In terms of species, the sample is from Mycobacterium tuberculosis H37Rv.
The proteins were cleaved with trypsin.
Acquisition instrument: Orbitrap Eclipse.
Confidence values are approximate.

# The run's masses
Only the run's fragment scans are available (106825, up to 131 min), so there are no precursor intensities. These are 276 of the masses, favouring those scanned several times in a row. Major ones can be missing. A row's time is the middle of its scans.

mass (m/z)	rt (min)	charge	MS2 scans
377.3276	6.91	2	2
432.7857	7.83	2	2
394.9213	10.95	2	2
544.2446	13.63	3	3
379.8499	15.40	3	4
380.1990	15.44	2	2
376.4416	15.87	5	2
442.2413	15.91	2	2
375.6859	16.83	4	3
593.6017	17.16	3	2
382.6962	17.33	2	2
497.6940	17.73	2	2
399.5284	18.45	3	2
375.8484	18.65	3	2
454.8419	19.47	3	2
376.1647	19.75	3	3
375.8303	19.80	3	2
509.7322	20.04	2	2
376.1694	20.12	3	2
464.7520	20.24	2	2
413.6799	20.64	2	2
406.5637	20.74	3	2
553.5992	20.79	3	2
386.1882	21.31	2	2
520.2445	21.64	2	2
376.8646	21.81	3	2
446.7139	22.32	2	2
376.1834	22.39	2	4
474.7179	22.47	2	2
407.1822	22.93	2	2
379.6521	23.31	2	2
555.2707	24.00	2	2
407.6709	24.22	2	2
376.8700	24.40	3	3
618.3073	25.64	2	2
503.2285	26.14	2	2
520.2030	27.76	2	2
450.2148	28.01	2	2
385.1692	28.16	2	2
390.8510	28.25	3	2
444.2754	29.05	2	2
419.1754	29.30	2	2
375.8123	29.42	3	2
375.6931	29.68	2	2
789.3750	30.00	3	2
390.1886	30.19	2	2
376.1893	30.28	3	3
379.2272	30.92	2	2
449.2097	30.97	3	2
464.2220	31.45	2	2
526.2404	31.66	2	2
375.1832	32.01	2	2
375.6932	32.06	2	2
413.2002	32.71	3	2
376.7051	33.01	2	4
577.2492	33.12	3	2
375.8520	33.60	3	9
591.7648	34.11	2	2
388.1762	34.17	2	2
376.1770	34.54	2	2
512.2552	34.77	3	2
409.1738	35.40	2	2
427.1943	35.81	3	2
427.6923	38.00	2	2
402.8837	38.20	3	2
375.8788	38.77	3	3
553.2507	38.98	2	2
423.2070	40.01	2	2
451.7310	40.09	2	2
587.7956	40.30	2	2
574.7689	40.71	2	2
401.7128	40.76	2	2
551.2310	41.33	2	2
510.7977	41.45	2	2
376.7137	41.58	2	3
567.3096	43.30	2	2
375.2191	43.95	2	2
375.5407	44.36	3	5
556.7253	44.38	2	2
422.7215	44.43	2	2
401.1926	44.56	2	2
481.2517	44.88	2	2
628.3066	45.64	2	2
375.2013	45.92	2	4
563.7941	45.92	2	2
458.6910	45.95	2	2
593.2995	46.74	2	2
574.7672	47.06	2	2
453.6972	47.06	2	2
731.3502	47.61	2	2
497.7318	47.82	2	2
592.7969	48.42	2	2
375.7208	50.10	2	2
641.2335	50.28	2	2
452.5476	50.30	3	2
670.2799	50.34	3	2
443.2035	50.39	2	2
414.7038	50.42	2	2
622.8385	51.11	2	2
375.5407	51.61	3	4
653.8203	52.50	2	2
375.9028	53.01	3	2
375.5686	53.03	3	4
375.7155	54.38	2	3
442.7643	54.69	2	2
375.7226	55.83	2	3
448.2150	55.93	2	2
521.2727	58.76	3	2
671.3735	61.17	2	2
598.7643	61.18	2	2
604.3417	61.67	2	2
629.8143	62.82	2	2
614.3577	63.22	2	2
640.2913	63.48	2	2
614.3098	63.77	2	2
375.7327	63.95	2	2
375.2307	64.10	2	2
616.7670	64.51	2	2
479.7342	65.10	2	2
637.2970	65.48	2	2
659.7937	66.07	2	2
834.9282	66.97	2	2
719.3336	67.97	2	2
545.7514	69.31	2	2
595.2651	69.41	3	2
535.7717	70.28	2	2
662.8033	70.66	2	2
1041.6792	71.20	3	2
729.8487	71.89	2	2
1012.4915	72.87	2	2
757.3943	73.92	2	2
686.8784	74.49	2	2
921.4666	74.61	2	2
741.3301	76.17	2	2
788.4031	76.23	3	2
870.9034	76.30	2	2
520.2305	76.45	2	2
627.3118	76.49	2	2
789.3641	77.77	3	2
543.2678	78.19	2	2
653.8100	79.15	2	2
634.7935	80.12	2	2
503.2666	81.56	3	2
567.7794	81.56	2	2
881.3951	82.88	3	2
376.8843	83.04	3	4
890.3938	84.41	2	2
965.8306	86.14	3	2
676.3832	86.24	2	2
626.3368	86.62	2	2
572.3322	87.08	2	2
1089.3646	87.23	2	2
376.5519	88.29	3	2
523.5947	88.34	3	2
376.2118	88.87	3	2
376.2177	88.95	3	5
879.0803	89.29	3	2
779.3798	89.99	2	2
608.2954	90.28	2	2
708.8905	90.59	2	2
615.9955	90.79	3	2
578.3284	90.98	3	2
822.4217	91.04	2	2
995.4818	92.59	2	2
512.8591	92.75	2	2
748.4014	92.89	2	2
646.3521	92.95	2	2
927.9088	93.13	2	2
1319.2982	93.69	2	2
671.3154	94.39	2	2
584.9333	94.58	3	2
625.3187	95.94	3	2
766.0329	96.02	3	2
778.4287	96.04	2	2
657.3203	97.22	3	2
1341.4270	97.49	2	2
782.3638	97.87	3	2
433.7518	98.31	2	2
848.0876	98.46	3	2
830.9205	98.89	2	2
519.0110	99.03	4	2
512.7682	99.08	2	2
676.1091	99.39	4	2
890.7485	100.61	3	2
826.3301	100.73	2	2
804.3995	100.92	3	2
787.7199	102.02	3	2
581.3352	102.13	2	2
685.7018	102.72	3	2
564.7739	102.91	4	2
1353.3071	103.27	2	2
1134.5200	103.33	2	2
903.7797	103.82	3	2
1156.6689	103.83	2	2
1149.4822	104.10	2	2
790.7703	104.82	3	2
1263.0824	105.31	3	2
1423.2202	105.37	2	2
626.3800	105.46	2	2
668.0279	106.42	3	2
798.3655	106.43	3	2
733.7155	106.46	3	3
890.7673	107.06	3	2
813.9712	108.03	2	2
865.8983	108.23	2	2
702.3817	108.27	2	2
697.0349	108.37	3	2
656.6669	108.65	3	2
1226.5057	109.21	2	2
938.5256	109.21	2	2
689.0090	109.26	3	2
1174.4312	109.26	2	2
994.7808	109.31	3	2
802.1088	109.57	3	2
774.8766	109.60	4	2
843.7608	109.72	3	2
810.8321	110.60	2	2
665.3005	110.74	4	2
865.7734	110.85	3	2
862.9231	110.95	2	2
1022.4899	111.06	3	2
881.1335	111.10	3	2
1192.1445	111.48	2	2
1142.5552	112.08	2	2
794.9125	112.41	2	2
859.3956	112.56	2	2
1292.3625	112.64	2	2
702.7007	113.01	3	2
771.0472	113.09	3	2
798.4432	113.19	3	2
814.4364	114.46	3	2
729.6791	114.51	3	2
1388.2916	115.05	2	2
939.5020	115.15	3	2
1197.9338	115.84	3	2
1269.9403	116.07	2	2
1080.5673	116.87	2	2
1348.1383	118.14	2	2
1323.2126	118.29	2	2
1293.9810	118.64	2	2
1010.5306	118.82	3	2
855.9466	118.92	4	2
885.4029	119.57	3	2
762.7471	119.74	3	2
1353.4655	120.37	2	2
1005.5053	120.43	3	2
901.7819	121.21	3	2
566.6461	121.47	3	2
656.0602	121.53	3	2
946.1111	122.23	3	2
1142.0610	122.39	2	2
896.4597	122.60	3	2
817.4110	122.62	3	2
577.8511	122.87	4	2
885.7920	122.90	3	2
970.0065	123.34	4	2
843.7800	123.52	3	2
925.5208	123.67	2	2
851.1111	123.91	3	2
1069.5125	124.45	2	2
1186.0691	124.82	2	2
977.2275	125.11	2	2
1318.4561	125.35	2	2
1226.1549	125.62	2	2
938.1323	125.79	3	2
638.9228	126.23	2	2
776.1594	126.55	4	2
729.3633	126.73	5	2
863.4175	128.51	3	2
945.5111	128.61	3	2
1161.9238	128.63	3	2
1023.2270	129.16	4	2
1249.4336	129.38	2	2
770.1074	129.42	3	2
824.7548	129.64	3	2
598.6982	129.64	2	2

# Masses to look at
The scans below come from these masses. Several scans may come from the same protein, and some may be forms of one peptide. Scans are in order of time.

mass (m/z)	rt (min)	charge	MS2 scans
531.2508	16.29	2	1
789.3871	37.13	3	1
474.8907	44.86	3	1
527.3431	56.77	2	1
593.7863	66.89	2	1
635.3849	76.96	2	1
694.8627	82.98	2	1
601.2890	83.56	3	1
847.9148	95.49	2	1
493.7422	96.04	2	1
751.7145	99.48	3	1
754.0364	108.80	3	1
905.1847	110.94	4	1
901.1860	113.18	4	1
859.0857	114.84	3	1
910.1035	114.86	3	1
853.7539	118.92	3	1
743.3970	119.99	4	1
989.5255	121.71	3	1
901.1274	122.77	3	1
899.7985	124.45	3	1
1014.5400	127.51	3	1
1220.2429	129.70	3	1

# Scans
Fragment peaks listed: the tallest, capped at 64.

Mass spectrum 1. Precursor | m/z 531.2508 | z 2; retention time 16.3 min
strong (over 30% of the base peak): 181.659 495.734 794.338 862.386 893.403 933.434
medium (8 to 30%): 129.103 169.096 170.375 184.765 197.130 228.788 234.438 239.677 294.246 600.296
Peaks accounted for: 794.338: y(6), 893.403: y(7) +V, 495.734: y(8)++ +P, 169.096: b(2) +AP, 129.103: y(1)-H2O, 197.130: int. PV
Ranking:
1. APVDEC[Carbamidomethyl]KDK: 0.85

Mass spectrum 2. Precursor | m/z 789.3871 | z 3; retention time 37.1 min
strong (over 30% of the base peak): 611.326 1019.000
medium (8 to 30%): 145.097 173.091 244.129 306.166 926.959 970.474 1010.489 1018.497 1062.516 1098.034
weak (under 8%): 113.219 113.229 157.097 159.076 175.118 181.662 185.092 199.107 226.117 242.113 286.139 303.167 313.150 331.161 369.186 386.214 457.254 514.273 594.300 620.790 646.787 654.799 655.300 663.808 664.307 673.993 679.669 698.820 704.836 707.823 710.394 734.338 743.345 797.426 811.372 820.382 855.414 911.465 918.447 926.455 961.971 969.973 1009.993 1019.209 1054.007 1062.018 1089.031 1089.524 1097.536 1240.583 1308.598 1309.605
Peaks accounted for: 175.118: y(1) +R, 386.214: y(3) +PN, 457.254: y(4) +A, 514.273: y(5) +G, 611.326: y(6) +P, 306.166: y(6)++, 710.394: y(7) +V, 797.426: y(8) +S, 911.465: y(9) +N, 926.455: y(18)++, 969.973: y(19)++ +S, 1018.497: y(20)++ +P, 1062.018: y(21)++ +S, 1097.536: y(22)++ +A, 173.091: b(2) +TA, 244.129: b(3) +A, 331.161: b(4) +S, 369.186: y(3)-NH3, 1009.993: y(20)-NH3++, 226.117: b(3)-H2O, 313.150: b(4)-H2O, 145.097: a(2), 303.167: a(4), 157.097: int. SP-CO, 159.076: int. AS, 185.092: int. SP, 1010.489: y(20)-NH3++ isotope
Ranking:
1. TAASPSPSRPQSSSNNSVPGAPNR: 0.99

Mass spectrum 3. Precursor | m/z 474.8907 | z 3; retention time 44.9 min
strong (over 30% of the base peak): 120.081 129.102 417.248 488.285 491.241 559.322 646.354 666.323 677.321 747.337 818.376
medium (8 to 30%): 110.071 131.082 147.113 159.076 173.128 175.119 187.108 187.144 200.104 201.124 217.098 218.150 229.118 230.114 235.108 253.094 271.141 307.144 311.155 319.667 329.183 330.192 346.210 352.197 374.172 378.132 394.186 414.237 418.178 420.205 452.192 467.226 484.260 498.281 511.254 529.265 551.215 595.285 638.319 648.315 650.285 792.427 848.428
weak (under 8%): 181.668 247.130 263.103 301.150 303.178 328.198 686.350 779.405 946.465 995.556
Peaks accounted for: 147.113: y(1) +K, 307.144: y(2) +C[Carbamidomethyl], 551.215: y(4) +DE, 650.285: y(5) +V, 747.337: y(6) +P, 374.172: y(6)++, 818.376: y(7) +A, 946.465: y(8) +K, 263.103: b(2) +FD, 378.132: b(3) +D, 129.102: y(1)-H2O, 418.178: y(3)-H2O, 235.108: a(2), 414.237: int. DVKA, 120.081: imm F
Ranking:
1. FDDVKAPVDEC[Carbamidomethyl]K: 0.99
Likely co-fragmented peptide: TLHDQALSAAAQAK (3+), giving 218.150: y(2), 346.210: y(3), 352.197: b(3), 417.248: y(4), 467.226: b(4), 488.285: y(5), 559.322: y(6), 595.285: b(5), 646.354: y(7), 666.323: b(6), 779.405: b(7)

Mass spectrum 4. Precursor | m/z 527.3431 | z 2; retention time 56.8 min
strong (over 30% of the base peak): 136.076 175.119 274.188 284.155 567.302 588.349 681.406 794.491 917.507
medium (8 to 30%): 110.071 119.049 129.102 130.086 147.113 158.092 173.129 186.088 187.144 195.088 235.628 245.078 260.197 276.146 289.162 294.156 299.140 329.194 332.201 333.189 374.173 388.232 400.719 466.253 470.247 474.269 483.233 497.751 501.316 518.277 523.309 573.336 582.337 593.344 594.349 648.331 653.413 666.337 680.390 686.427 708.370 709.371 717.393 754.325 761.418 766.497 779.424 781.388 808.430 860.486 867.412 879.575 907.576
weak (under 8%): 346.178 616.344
Peaks accounted for: 147.113: y(1) +K, 260.197: y(2) +L, 582.337: b(5), 681.406: b(6) +V, 794.491: b(7) +L, 907.576: b(8) +L, 129.102: y(1)-H2O, 130.086: y(1)-NH3, 879.575: y(8)-H2O, 332.201: b(6)-H2O++, 653.413: a(6), 766.497: a(7)
Ranking:
1. RQPVTVLLK: 0.99
Likely co-fragmented peptide: HGVITSADVR (2+), giving 175.119: y(1), 195.088: b(2), 274.188: y(2), 294.156: b(3), 648.331: y(6), 761.418: y(7), 781.388: b(8), 860.486: y(8), 917.507: y(9)

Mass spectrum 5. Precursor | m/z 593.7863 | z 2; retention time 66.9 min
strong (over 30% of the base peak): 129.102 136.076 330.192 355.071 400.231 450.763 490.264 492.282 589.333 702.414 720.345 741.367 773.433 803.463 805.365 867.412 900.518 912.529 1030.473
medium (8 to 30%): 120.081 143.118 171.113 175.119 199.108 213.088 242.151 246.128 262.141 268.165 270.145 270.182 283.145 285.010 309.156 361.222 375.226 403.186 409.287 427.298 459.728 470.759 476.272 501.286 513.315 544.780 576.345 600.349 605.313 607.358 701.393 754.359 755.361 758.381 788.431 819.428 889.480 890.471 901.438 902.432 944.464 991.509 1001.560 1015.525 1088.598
Peaks accounted for: 262.141: y(2) +DK, 375.226: y(3) +I, 476.272: y(4) +T, 605.313: y(5) +E, 720.345: y(6) +D, 867.412: y(7) +F, 1030.473: y(8) +Y, 129.102: a(2), 120.081: imm F, 136.076: imm Y
Ranking:
1. GVYFDETIDK: 0.98

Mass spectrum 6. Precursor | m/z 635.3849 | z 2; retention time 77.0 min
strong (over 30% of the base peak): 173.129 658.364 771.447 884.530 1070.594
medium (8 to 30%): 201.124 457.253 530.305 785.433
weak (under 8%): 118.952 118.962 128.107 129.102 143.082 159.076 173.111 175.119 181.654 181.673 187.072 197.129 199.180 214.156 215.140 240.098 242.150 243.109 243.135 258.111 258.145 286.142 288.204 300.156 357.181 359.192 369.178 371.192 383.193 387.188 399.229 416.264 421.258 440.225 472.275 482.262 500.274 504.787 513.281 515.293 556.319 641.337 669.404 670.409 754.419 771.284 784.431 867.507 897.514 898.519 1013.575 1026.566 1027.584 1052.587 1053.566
Peaks accounted for: 175.119: y(1) +R, 288.204: y(2) +I, 416.264: y(3) +Q, 530.305: y(4) +N, 658.364: y(5) +Q, 771.447: y(6) +I, 884.530: y(7) +L, 201.124: b(2) +TV, 258.145: b(3) +G, 513.281: y(4)-NH3, 641.337: y(5)-NH3, 754.419: y(6)-NH3, 867.507: y(7)-NH3, 173.129: a(2), 214.156: int. IQ-CO, 242.150: int. IQ, 243.109: int. QN
Ranking:
1. TVGKLIQNQIR: 0.99
Likely co-fragmented peptide: LEQLDLVPANR (2+), giving 243.135: b(2), 371.192: b(3), 457.253: y(4), 556.319: y(5), 669.404: y(6), 784.431: y(7), 897.514: y(8)

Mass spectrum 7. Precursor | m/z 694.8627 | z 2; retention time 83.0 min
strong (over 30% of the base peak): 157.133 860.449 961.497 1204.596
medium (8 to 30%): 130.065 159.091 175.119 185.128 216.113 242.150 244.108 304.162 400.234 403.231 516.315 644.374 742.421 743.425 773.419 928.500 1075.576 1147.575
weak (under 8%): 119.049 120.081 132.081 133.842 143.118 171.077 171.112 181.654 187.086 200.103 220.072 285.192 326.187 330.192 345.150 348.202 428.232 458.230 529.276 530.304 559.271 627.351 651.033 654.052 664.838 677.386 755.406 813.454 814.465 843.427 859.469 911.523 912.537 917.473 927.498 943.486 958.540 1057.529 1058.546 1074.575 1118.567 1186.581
Peaks accounted for: 175.119: y(1) +R, 304.162: y(2) +E, 403.231: y(3) +V, 516.315: y(4) +I, 644.374: y(5) +Q, 773.419: y(6) +E, 860.449: y(7) +S, 961.497: y(8) +T, 1147.575: y(9) +W, 1204.596: y(10) +G, 185.128: b(2) +AL, 242.150: b(3) +G, 428.232: b(4) +W, 529.276: b(5) +T, 627.351: y(5)-NH3, 755.406: y(6)-H2O, 843.427: y(7)-NH3, 943.486: y(8)-H2O, 1186.581: y(10)-H2O, 157.133: a(2), 400.234: a(4), 143.118: int. LG-CO, 171.112: int. LG, 216.113: int. GW-CO, 244.108: int. GW, 159.091: imm W
Ranking:
1. ALGWTSEQIVER: 0.99
Likely co-fragmented peptide: AAGLFNAPASQLAR (2+), giving 200.103: b(3), 742.421: y(7), 813.454: y(8), 927.498: y(9), 1074.575: y(10)

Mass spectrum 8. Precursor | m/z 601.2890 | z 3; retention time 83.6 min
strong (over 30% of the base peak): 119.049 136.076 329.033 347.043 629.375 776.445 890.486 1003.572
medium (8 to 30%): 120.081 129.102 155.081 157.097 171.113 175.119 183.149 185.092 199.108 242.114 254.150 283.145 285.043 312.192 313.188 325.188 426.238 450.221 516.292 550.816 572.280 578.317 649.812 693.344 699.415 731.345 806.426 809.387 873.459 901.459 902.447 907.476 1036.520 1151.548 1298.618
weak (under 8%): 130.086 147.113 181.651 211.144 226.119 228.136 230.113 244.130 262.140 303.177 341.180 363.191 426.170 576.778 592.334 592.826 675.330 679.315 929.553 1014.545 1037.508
Peaks accounted for: 147.113: y(1) +K, 262.140: y(2) +D, 363.191: y(3) +T, 450.221: y(4) +S, 578.317: y(5) +K, 693.344: y(6) +D, 806.426: y(7) +I, 907.476: y(8) +T, 1036.520: y(9) +E, 1151.548: y(10) +D, 1298.618: y(11) +F, 649.812: y(11)++, 731.345: y(12)++ +Y, 809.387: y(14)++ +GV, 572.280: y(15)+++ +P, 185.092: b(2) +SP, 242.114: b(3) +G, 341.180: b(4) +V, 129.102: y(1)-H2O, 130.086: y(1)-NH3, 244.130: y(2)-H2O, 675.330: y(6)-H2O, 157.097: a(2), 313.188: a(4), 254.150: int. PGV, 426.170: int. YFD, 679.315: int. PGVYFD, 120.081: imm F, 136.076: imm Y
Ranking:
1. SPGVYFDETIDKSTDK: 0.99
Likely co-fragmented peptide: TPINFINVQR (2+), giving 175.119: y(1), 199.108: b(2), 303.177: y(2), 312.192: b(3), 426.238: b(4), 516.292: y(4), 629.375: y(5), 776.445: y(6), 890.486: y(7), 1003.572: y(8)

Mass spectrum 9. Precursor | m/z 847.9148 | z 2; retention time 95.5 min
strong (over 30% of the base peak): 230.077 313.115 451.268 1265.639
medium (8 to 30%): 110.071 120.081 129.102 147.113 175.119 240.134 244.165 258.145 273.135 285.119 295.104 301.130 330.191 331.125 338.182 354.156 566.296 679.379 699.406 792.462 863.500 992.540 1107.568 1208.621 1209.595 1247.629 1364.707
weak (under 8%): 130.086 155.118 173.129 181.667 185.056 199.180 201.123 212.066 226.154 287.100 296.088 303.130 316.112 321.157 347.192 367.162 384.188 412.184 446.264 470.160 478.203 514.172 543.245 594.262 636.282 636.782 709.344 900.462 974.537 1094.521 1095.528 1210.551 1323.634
Peaks accounted for: 175.119: y(1) +R, 338.182: y(2) +Y, 451.268: y(3) +I, 566.296: y(4) +D, 679.379: y(5) +L, 792.462: y(6) +L, 863.500: y(7) +A, 992.540: y(8) +E, 1107.568: y(9) +D, 1208.621: y(10) +T, 1265.639: y(11) +G, 1364.707: y(12) +V, 230.077: b(2) +DN, 331.125: b(3) +T, 321.157: y(2)-NH3, 974.537: y(8)-H2O, 1247.629: y(11)-H2O, 212.066: b(2)-H2O, 313.115: b(3)-H2O, 412.184: b(4)-H2O, 303.130: a(3), 173.129: int. TV-CO, 201.123: int. TV, 240.134: int. TVG-H2O, 258.145: int. TVG, 316.112: int. DEA
Ranking:
1. DNTVGTDEALLDIYR: 0.99

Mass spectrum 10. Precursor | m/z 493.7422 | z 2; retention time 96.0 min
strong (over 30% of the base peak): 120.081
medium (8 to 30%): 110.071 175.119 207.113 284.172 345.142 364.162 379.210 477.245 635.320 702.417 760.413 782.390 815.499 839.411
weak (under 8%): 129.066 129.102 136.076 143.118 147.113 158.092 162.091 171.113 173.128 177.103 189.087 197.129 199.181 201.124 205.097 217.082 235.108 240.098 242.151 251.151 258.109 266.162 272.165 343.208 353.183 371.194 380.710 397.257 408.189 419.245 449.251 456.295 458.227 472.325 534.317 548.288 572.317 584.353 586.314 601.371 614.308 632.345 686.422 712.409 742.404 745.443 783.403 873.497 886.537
Peaks accounted for: 175.119: y(1) +R, 419.245: y(3) +IM, 548.288: y(4) +E, 635.320: y(5) +S, 782.390: y(6) +F, 839.411: y(7) +G, 205.097: b(2) +FG, 158.092: y(1)-NH3, 177.103: a(2), 120.081: imm F
Ranking:
1. FGFSEIMR: 0.99
Likely co-fragmented peptide: VALTELLAR (2+), giving 171.113: b(2), 472.325: y(4), 601.371: y(5), 702.417: y(6), 815.499: y(7), 886.537: y(8)

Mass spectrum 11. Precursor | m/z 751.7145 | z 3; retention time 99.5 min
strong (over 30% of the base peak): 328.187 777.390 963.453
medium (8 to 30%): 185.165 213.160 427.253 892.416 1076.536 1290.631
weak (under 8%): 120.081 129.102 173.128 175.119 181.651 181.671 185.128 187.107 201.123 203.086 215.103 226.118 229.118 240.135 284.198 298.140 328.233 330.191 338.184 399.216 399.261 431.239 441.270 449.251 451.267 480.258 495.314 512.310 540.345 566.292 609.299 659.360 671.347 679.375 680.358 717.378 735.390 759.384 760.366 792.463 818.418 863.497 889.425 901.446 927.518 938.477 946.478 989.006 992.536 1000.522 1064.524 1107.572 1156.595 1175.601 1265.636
Relative to scan 9, the neutral mass is about 558.31 Da heavier. Shared peaks include that scan's y(3), y(4), y(5), y(6), y(7), y(8), y(9) and y(11). Shifted by that mass: scan 9's b(3) to 889.425 (b(8) here).
Peaks accounted for: 175.119: y(1) +R, 338.184: y(2) +Y, 451.267: y(3) +I, 566.292: y(4) +D, 679.375: y(5) +L, 792.463: y(6) +L, 863.497: y(7) +A, 992.536: y(8) +E, 1107.572: y(9) +D, 1265.636: y(11) +GT, 889.425: b(8)
Ranking:
1. STLEKDNTVGTDEALLDIYR: 0.90
Likely co-fragmented peptide: VLDVLADPAEFASR (2+), giving 213.160: b(2), 328.187: b(3), 427.253: b(4), 480.258: y(4), 609.299: y(5), 777.390: y(7), 892.416: y(8), 963.453: y(9), 1076.536: y(10), 1175.601: y(11), 1290.631: y(12)

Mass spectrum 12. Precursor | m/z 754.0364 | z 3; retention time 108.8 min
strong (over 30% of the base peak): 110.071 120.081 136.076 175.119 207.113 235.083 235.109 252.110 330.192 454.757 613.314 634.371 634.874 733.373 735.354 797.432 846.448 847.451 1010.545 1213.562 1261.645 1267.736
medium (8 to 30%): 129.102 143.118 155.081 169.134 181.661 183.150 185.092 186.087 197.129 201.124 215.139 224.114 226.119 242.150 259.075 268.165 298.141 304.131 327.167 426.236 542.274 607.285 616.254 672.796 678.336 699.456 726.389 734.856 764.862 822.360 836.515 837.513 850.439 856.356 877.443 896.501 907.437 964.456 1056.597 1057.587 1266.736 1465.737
Peaks accounted for: 175.119: y(1) +R, 856.356: y(7), 1213.562: y(10) +PFL, 607.285: y(10)++, 764.862: y(13)++ +AMI, 110.071: imm H, 120.081: imm F
Ranking:
1. QMLSVATAMIPFLEHDDANR as its M+1 isotope: 0.60

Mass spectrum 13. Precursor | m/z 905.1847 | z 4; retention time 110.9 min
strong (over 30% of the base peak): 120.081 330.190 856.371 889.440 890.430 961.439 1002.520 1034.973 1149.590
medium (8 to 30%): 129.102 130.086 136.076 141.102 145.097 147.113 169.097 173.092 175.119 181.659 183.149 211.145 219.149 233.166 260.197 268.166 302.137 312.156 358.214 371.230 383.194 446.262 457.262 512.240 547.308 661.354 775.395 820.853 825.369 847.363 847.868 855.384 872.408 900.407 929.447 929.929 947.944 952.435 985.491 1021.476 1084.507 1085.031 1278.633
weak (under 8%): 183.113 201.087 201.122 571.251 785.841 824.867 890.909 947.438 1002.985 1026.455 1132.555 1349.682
Peaks accounted for: 147.113: y(1) +K, 260.197: y(2) +I, 446.262: y(4) +GE, 547.308: y(5) +T, 661.354: y(6) +N, 775.395: y(7) +N, 889.440: y(8) +N, 1002.520: y(9) +I, 1149.590: y(10) +F, 1278.633: y(11) +E, 1349.682: y(12) +A, 169.097: b(2) +AP, 268.166: b(3) +V, 383.194: b(4) +D, 512.240: b(5) +E, 820.853: b(14)++, 856.371: b(15)++ +A, 571.251: b(15)+++, 961.439: b(17)++ +PL, 1034.973: b(18)++ +F, 1084.507: b(19)++ +V, 129.102: y(1)-H2O, 130.086: y(1)-NH3, 371.230: y(3)-H2O, 872.408: y(8)-NH3, 985.491: y(9)-NH3, 1132.555: y(10)-NH3, 1026.455: b(9)-NH3, 847.363: b(15)-H2O++, 952.435: b(17)-H2O++, 141.102: a(2), 145.097: int. TA-CO, 173.092: int. TA, 183.113: int. VT-H2O, 183.149: int. PL-CO, 201.087: int. AE, 201.122: int. VT, 211.145: int. PL, 302.137: int. TAE, 312.156: int. PVD, 358.214: int. PLF, 120.081: imm F, 136.076: imm Y, 847.868: b(15)-H2O++ isotope
Ranking:
1. APVDEC[Carbamidomethyl]KDKDM[Oxidation]TYAAPLFVTAEFINNNTGEIK: 0.99

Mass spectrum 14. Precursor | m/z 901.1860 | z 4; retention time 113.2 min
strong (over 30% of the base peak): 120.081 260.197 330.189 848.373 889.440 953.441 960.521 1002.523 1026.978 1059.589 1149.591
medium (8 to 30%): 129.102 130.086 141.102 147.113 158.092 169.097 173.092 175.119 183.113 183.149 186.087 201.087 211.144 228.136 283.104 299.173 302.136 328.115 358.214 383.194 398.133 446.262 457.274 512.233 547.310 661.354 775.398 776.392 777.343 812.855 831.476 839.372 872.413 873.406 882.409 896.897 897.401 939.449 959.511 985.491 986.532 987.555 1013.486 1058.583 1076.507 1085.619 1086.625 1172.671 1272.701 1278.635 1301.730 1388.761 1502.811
Relative to scan 13, the neutral mass is about 15.99 Da lighter. The peaks in common include that scan's y(4), y(5), y(6), y(7), y(8), y(9), y(10) and y(11). Shifted by that mass, divided by the ion's charge: that scan's b(14)++ to 812.855, b(15)++ to 848.373, b(17)++ to 953.441, b(18)++ to 1026.978, b(19)++ to 1076.507.
Peaks accounted for: 147.113: y(1) +K, 260.197: y(2) +I, 446.262: y(4) +GE, 547.310: y(5) +T, 661.354: y(6) +N, 775.398: y(7) +N, 889.440: y(8) +N, 1002.523: y(9) +I, 1149.591: y(10) +F, 1278.635: y(11) +E, 169.097: b(2) +AP, 383.194: b(4) +VD, 512.233: b(5) +E, 777.343: b(13)++, 812.855: b(14)++ +A, 848.373: b(15)++ +A, 896.897: b(16)++ +P, 953.441: b(17)++ +L, 1026.978: b(18)++ +F, 1076.507: b(19)++ +V, 129.102: y(1)-H2O, 130.086: y(1)-NH3, 872.413: y(8)-NH3, 985.491: y(9)-NH3, 839.372: b(15)-H2O++, 141.102: a(2), 173.092: int. TA, 183.149: int. PL-CO, 201.087: int. AE, 211.144: int. PL, 228.136: int. IN, 302.136: int. TAE, 358.214: int. PLF, 120.081: imm F, 897.401: b(16)++ isotope
Ranking:
1. APVDEC[Carbamidomethyl]KDKDMTYAAPLFVTAEFINNNTGEIK: 0.99

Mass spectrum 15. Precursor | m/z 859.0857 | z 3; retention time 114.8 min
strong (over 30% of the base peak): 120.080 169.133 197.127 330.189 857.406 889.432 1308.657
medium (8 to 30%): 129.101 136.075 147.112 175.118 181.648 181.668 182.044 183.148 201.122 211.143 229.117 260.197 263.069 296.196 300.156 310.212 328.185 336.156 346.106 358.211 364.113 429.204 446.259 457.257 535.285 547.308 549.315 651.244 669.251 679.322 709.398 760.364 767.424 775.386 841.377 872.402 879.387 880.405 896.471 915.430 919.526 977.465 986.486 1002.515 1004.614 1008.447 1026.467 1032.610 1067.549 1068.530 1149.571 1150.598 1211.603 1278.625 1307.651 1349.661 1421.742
Relative to scan 13, the neutral mass is about 1042.47 Da lighter. The peaks in common include scan 13's y(2), y(4), y(5), y(7), y(8), y(9), y(11) and y(12).
Peaks accounted for: 147.112: y(1) +K, 260.197: y(2) +I, 446.259: y(4) +GE, 547.308: y(5) +T, 775.386: y(7) +NN, 889.432: y(8) +N, 1002.515: y(9) +I, 1278.625: y(11) +EF, 1349.661: y(12) +A, 263.069: b(2) +DM[Oxidation], 364.113: b(3) +T, 669.251: b(6) +YAA, 879.387: b(8) +PL, 129.101: y(1)-H2O, 872.402: y(8)-NH3, 896.471: y(16)-H2O++, 346.106: b(3)-H2O, 651.244: b(6)-H2O, 1008.447: b(9)-H2O, 300.156: int. GEI, 336.156: int. TYA, 358.211: int. PLF, 120.080: imm F, 136.075: imm Y
Ranking:
1. DM[Oxidation]TYAAPLFVTAEFINNNTGEIK: 0.99
Likely co-fragmented peptide: RLPDGLGPLLPLEADGKPIDFENPSEDAVFGR (4+), giving 175.118: y(1), 549.315: y(5), 709.398: b(7), 880.405: y(8), 919.526: b(9), 977.465: y(9), 1032.610: b(10)

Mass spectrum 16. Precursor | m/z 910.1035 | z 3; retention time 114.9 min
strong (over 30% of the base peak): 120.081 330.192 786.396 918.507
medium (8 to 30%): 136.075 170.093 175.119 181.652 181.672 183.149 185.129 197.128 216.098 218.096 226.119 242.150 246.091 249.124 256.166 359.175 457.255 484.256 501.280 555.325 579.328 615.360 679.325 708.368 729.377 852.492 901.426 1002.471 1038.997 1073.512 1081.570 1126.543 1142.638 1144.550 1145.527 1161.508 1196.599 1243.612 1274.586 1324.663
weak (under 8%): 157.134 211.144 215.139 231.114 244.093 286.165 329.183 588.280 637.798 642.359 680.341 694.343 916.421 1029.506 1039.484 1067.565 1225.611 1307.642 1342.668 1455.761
Peaks accounted for: 555.325: y(5), 642.359: y(6) +S, 852.492: y(8) +PL, 484.256: y(9)++ +N[Deamidated], 1081.570: y(10) +N, 1324.663: y(12) +DQ, 1307.642: y(12)-NH3, 901.426: y(16)-NH3++, 1144.550: y(21)-NH3++, 249.124: a(2), 120.081: imm F
Ranking:
1. EFFGTSQLSLFM[Oxidation]DQNN[Deamidated]PLSGLTHK: 0.50
2. EFFGTSQLSLFM[Oxidation]DQN[Deamidated]NPLSGLTHK: 0.30
Positional isomers that this scan does not fully resolve.

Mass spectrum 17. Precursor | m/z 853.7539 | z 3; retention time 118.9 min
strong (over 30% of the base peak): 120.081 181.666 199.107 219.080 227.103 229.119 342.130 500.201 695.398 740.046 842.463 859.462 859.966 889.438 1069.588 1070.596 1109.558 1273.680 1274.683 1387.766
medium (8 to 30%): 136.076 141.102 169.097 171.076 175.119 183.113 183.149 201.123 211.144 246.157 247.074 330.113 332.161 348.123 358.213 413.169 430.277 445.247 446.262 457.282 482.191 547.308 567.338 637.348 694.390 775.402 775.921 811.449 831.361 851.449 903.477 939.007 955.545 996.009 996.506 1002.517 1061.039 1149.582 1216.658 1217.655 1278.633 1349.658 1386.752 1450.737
Relative to scan 15, this peptide measures about 16.00 Da lighter. Recurring here: scan 15's y(4), y(5), y(7), y(8), y(9), y(11) and y(12). Moved by the same mass: that scan's b(2) to 247.074, b(3) to 348.123.
Peaks accounted for: 446.262: y(4), 547.308: y(5) +T, 775.402: y(7) +NN, 889.438: y(8) +N, 1002.517: y(9) +I, 1149.582: y(10) +F, 1278.633: y(11) +E, 1349.658: y(12) +A, 1450.737: y(13) +T, 247.074: b(2) +DM, 348.123: b(3) +T, 330.113: b(3)-H2O, 219.080: a(2), 120.081: imm F, 136.076: imm Y
Ranking:
1. DMTYAAPLFVTAEFINNNTGEIK: 0.99
Likely co-fragmented peptide: LDLPEDASPAYLGFNLFQHAIAR (3+), giving 175.119: y(1), 229.119: b(2), 246.157: y(2), 430.277: y(4), 567.338: y(5), 695.398: y(6), 842.463: y(7), 955.545: y(8), 1069.588: y(9), 1216.658: y(10), 1273.680: y(11)

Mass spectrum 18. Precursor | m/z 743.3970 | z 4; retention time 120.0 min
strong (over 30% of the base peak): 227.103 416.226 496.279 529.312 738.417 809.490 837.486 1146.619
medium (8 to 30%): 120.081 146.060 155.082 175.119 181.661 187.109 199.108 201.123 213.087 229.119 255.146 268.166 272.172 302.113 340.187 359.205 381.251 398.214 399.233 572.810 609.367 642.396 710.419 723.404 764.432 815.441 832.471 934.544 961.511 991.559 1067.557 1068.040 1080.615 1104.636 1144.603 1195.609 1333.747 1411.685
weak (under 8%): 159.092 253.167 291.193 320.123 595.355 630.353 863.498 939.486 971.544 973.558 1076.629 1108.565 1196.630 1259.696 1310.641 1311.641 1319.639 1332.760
Peaks accounted for: 175.119: y(1) +R, 272.172: y(2) +P, 359.205: y(3) +S, 416.226: y(4) +G, 529.312: y(5) +I, 642.396: y(6) +L, 832.471: y(7) +W[Trp->Kynurenin], 961.511: y(8) +E, 1195.609: y(10) +SF, 1310.641: y(11) +D, 1411.685: y(12) +T, 1067.557: y(19)++, 399.233: b(3) +LRE, 609.367: b(5) +PL, 738.417: b(6) +E, 837.486: b(7) +V, 934.544: b(8) +P, 991.559: b(9) +G, 1104.636: b(10) +L, 1332.760: b(12) +LD, 255.146: y(2)-NH3, 398.214: y(4)-H2O, 815.441: y(7)-NH3, 253.167: b(2)-NH3, 973.558: b(9)-H2O, 710.419: a(6), 809.490: a(7), 155.082: int. PG, 199.108: int. EP-CO, 201.123: int. EV-CO, 227.103: int. EP, 229.119: int. EV, 268.166: int. PGL, 302.113: int. EW[Trp->Kynurenin]-H2O, 320.123: int. EW[Trp->Kynurenin], 340.187: int. EPL, 381.251: int. PGLL, 496.279: int. PGLLD, 120.081: imm F, 159.092: imm W, 1311.641: y(11) isotope
Ranking:
1. LREPLEVPGLLDVQTDSFEW[Trp->Kynurenin]LIGSPR: 0.90

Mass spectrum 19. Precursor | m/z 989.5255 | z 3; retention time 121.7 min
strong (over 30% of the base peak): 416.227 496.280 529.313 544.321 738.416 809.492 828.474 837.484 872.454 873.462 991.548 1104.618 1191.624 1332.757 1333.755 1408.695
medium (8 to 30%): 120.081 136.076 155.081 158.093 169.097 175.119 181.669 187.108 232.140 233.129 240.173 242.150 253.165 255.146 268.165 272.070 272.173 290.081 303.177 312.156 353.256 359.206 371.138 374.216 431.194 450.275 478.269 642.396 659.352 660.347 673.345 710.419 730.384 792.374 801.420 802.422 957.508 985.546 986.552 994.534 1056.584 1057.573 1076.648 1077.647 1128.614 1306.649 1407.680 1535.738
Compared with scan 18, the neutral mass is about 4.00 Da lighter. Shared peaks include that scan's b(7), b(12), y(1), y(2), y(3), y(4), y(5) and y(6). Moved by the same mass: scan 18's y(7) to 828.474, y(8) to 957.508, y(10) to 1191.624, y(11) to 1306.649, y(12) to 1407.680.
Peaks accounted for: 175.119: y(1) +R, 272.173: y(2) +P, 359.206: y(3) +S, 416.227: y(4) +G, 529.313: y(5) +I, 642.396: y(6) +L, 828.474: y(7) +W, 957.508: y(8) +E, 1191.624: y(10) +SF, 1306.649: y(11) +D, 1407.680: y(12) +T, 1535.738: y(13) +Q, 738.416: b(6), 837.484: b(7) +V, 1332.757: b(12), 158.093: y(1)-NH3, 255.146: y(2)-NH3, 253.165: b(2)-NH3, 710.419: a(6), 809.492: a(7), 155.081: int. PG, 268.165: int. PGL, 496.280: int. PGLLD, 120.081: imm F, 1333.755: b(12) isotope, 1408.695: y(12) isotope
Ranking:
1. LREPLEVPGLLDVQTDSFEWLIGSPR: 0.99
Likely co-fragmented peptide: EC[Carbamidomethyl]VLGSELSPYTPAFDLQQAC[Carbamidomethyl]GTGLQAAIAAADGIAAGR (4+), giving 232.140: y(2), 290.081: b(2), 303.177: y(3), 374.216: y(4), 544.321: y(6), 659.352: y(7), 730.384: y(8), 801.420: y(9), 985.546: y(11), 1056.584: y(12)

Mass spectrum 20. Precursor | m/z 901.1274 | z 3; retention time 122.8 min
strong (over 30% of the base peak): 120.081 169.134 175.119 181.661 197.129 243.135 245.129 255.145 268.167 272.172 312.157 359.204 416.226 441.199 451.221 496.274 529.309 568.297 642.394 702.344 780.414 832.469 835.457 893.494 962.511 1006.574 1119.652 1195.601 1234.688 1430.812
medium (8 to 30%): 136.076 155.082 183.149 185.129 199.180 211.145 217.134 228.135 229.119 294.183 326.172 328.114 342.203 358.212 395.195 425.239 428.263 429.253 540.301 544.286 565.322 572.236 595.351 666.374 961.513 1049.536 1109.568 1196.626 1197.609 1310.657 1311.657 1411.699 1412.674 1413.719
Relative to scan 18, the neutral mass is about 269.20 Da lighter. Recurring here: scan 18's y(2), y(3), y(4), y(5), y(6), y(7), y(8) and y(10). Shifted by that mass: scan 18's b(7) to 568.297 (b(5) here), b(10) to 835.457 (b(8) here).
Peaks accounted for: 175.119: y(1) +R, 272.172: y(2) +P, 359.204: y(3) +S, 416.226: y(4) +G, 529.309: y(5) +I, 642.394: y(6) +L, 832.469: y(7) +W[Trp->Kynurenin], 961.513: y(8) +E, 1195.601: y(10) +SF, 568.297: b(5), 835.457: b(8) +PGL, 255.145: y(2)-NH3, 451.221: b(4)-H2O, 540.301: a(5), 268.167: int. PGL, 326.172: int. EVP, 342.203: int. LEV, 496.274: int. PGLLD, 120.081: imm F
Ranking:
1. EPLEVPGLLDVQTDSFEW[Trp->Kynurenin]LIGSPR: 0.90

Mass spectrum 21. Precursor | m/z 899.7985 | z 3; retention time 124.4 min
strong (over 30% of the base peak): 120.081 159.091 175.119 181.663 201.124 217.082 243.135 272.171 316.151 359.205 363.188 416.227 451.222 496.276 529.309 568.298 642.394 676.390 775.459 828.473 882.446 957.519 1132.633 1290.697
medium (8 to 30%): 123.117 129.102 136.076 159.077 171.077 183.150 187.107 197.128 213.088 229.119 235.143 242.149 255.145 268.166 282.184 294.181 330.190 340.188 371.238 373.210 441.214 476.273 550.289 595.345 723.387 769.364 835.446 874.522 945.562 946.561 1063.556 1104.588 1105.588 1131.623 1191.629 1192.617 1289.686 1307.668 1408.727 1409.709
Against scan 20, the neutral mass is about 3.99 Da lighter. Shared peaks include scan 20's b(5), b(8), y(1), y(2), y(3), y(4), y(5) and y(6). Moved by the same mass: that scan's y(7) to 828.473, y(8) to 957.519, y(10) to 1191.629.
Peaks accounted for: 175.119: y(1) +R, 272.171: y(2) +P, 359.205: y(3) +S, 416.227: y(4) +G, 529.309: y(5) +I, 642.394: y(6) +L, 828.473: y(7) +W, 957.519: y(8) +E, 1104.588: y(9) +F, 1191.629: y(10) +S, 340.188: b(3) +EPL, 568.298: b(5) +EV, 835.446: b(8) +PGL, 1063.556: b(10) +LD, 1290.697: b(12) +VQ, 255.145: y(2)-NH3, 451.222: b(4)-H2O, 550.289: b(5)-H2O, 268.166: int. PGL, 496.276: int. PGLLD, 595.345: int. PGLLDV, 120.081: imm F, 159.091: imm W, 1105.588: y(9) isotope
Ranking:
1. EPLEVPGLLDVQTDSFEWLIGSPR: 0.99

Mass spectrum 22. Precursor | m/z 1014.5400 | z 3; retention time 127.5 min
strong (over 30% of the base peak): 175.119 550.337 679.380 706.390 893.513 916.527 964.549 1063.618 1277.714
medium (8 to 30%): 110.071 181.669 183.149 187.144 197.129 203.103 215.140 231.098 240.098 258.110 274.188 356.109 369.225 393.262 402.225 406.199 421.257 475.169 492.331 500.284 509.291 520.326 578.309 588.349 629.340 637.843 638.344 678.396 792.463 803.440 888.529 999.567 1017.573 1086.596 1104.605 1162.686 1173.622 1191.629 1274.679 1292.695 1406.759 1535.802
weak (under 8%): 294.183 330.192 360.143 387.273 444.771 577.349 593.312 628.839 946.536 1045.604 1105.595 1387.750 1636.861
Peaks accounted for: 175.119: y(1) +R, 274.188: y(2) +V, 387.273: y(3) +L, 550.337: y(4) +Y, 679.380: y(5) +E, 792.463: y(6) +I, 893.513: y(7) +T, 964.549: y(8) +A, 1063.618: y(9) +V, 1162.686: y(10) +V, 1277.714: y(11) +D, 1406.759: y(12) +E, 1535.802: y(13) +E, 1636.861: y(14) +T, 421.257: b(4), 520.326: b(5) +V, 577.349: b(6) +G, 706.390: b(7) +E, 803.440: b(8) +P, 402.225: b(8)++, 916.527: b(9) +I, 1017.573: b(10) +T, 509.291: b(10)++, 1104.605: b(11) +S, 1191.629: b(12) +S, 1292.695: b(13) +T, 946.536: y(8)-H2O, 1045.604: y(9)-H2O, 999.567: b(10)-H2O, 500.284: b(10)-H2O++, 1086.596: b(11)-H2O, 1173.622: b(12)-H2O, 1274.679: b(13)-H2O, 637.843: b(13)-H2O++, 1387.750: b(14)-H2O, 393.262: a(4), 492.331: a(5), 678.396: a(7), 888.529: a(9), 187.144: int. IT-CO, 197.129: int. IT-H2O, 203.103: int. TE-CO, 215.140: int. IT, 231.098: int. TE, 360.143: int. TEE, 406.199: int. IEY, 475.169: int. TEED, 110.071: imm H, 638.344: b(13)-H2O++ isotope
Ranking:
1. LGLHVGEPITSSTLTEEDVVATIEYLVR: 0.99

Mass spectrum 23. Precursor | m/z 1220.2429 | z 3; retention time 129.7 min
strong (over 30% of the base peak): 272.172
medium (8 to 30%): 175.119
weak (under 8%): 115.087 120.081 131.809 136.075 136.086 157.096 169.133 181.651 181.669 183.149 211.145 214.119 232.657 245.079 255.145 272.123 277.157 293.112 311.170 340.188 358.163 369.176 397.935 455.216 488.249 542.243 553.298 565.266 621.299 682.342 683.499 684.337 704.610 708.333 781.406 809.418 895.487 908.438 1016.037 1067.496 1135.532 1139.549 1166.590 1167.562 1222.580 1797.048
Peaks accounted for: 175.119: y(1) +R, 272.172: y(2) +P, 621.299: y(5) +FSD, 708.333: y(6) +S, 908.438: y(8) +SL, 272.123: b(3) +GDV, 809.418: b(9), 1067.496: b(11) +EE, 1166.590: b(12) +V, 255.145: y(2)-NH3, 1135.532: y(11)-CH4SO, 565.266: b(6)-NH3, 157.096: int. VG, 183.149: int. PI-CO, 211.145: int. PI, 214.119: int. VN, 245.079: int. ED, 277.157: int. LY, 293.112: int. YE, 311.170: int. VNP, 340.188: int. PIE, 358.163: int. EEV, 455.216: int. PIED, 553.298: int. PVGGLE, 120.081: imm F, 136.075: imm Y
Ranking:
1. GDVNPVGGLEEVLYELSPIEDFSGSM[Oxidation]SLSFSDPR: 0.90

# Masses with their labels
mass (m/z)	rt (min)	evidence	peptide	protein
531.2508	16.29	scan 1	APVDEC[Carbamidomethyl]KDK	rpoB
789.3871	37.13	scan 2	TAASPSPSRPQSSSNNSVPGAPNR	rpoB
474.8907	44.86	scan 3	FDDVKAPVDEC[Carbamidomethyl]K	rpoB
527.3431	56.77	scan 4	RQPVTVLLK	rpoB
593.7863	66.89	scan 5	GVYFDETIDK	rpoB
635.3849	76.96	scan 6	TVGKLIQNQIR	a variant or close relative of rpoB
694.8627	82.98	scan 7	ALGWTSEQIVER	rpoB
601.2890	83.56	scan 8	SPGVYFDETIDKSTDK	rpoB
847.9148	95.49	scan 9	DNTVGTDEALLDIYR	rpoB
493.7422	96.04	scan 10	FGFSEIMR	rpoB
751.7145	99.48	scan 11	STLEKDNTVGTDEALLDIYR	rpoB
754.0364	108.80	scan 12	QMLSVATAMIPFLEHDDANR as its M+1 isotope (uncertain)	a variant or close relative of rpoB, if the peptide is right
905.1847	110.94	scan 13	APVDEC[Carbamidomethyl]KDKDM[Oxidation]TYAAPLFVTAEFINNNTGEIK	rpoB
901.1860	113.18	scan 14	APVDEC[Carbamidomethyl]KDKDMTYAAPLFVTAEFINNNTGEIK	rpoB
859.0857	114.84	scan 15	DM[Oxidation]TYAAPLFVTAEFINNNTGEIK	rpoB
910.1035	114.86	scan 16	EFFGTSQLSLFM[Oxidation]DQNN[Deamidated]PLSGLTHK (only a guess)	a variant or close relative of rpoB, if the peptide is right
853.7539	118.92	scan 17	DMTYAAPLFVTAEFINNNTGEIK	rpoB
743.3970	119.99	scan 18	LREPLEVPGLLDVQTDSFEW[Trp->Kynurenin]LIGSPR	rpoB
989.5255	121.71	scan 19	LREPLEVPGLLDVQTDSFEWLIGSPR	rpoB
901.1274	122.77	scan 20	EPLEVPGLLDVQTDSFEW[Trp->Kynurenin]LIGSPR	rpoB
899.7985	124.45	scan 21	EPLEVPGLLDVQTDSFEWLIGSPR	rpoB
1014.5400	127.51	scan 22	LGLHVGEPITSSTLTEEDVVATIEYLVR	rpoB
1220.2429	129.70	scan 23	GDVNPVGGLEEVLYELSPIEDFSGSM[Oxidation]SLSFSDPR	rpoB

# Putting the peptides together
- Scans 1, 2, 3, 4, 5, 6, 7, 8, 9, 10, 11, 13, 14, 15, 17, 18, 19, 20, 21, 22 and 23: 17 peptides of DNA-directed RNA polymerase subunit beta (rpoB, P9WGY9) or of its close relatives. Scans 12 and 16 may belong here too.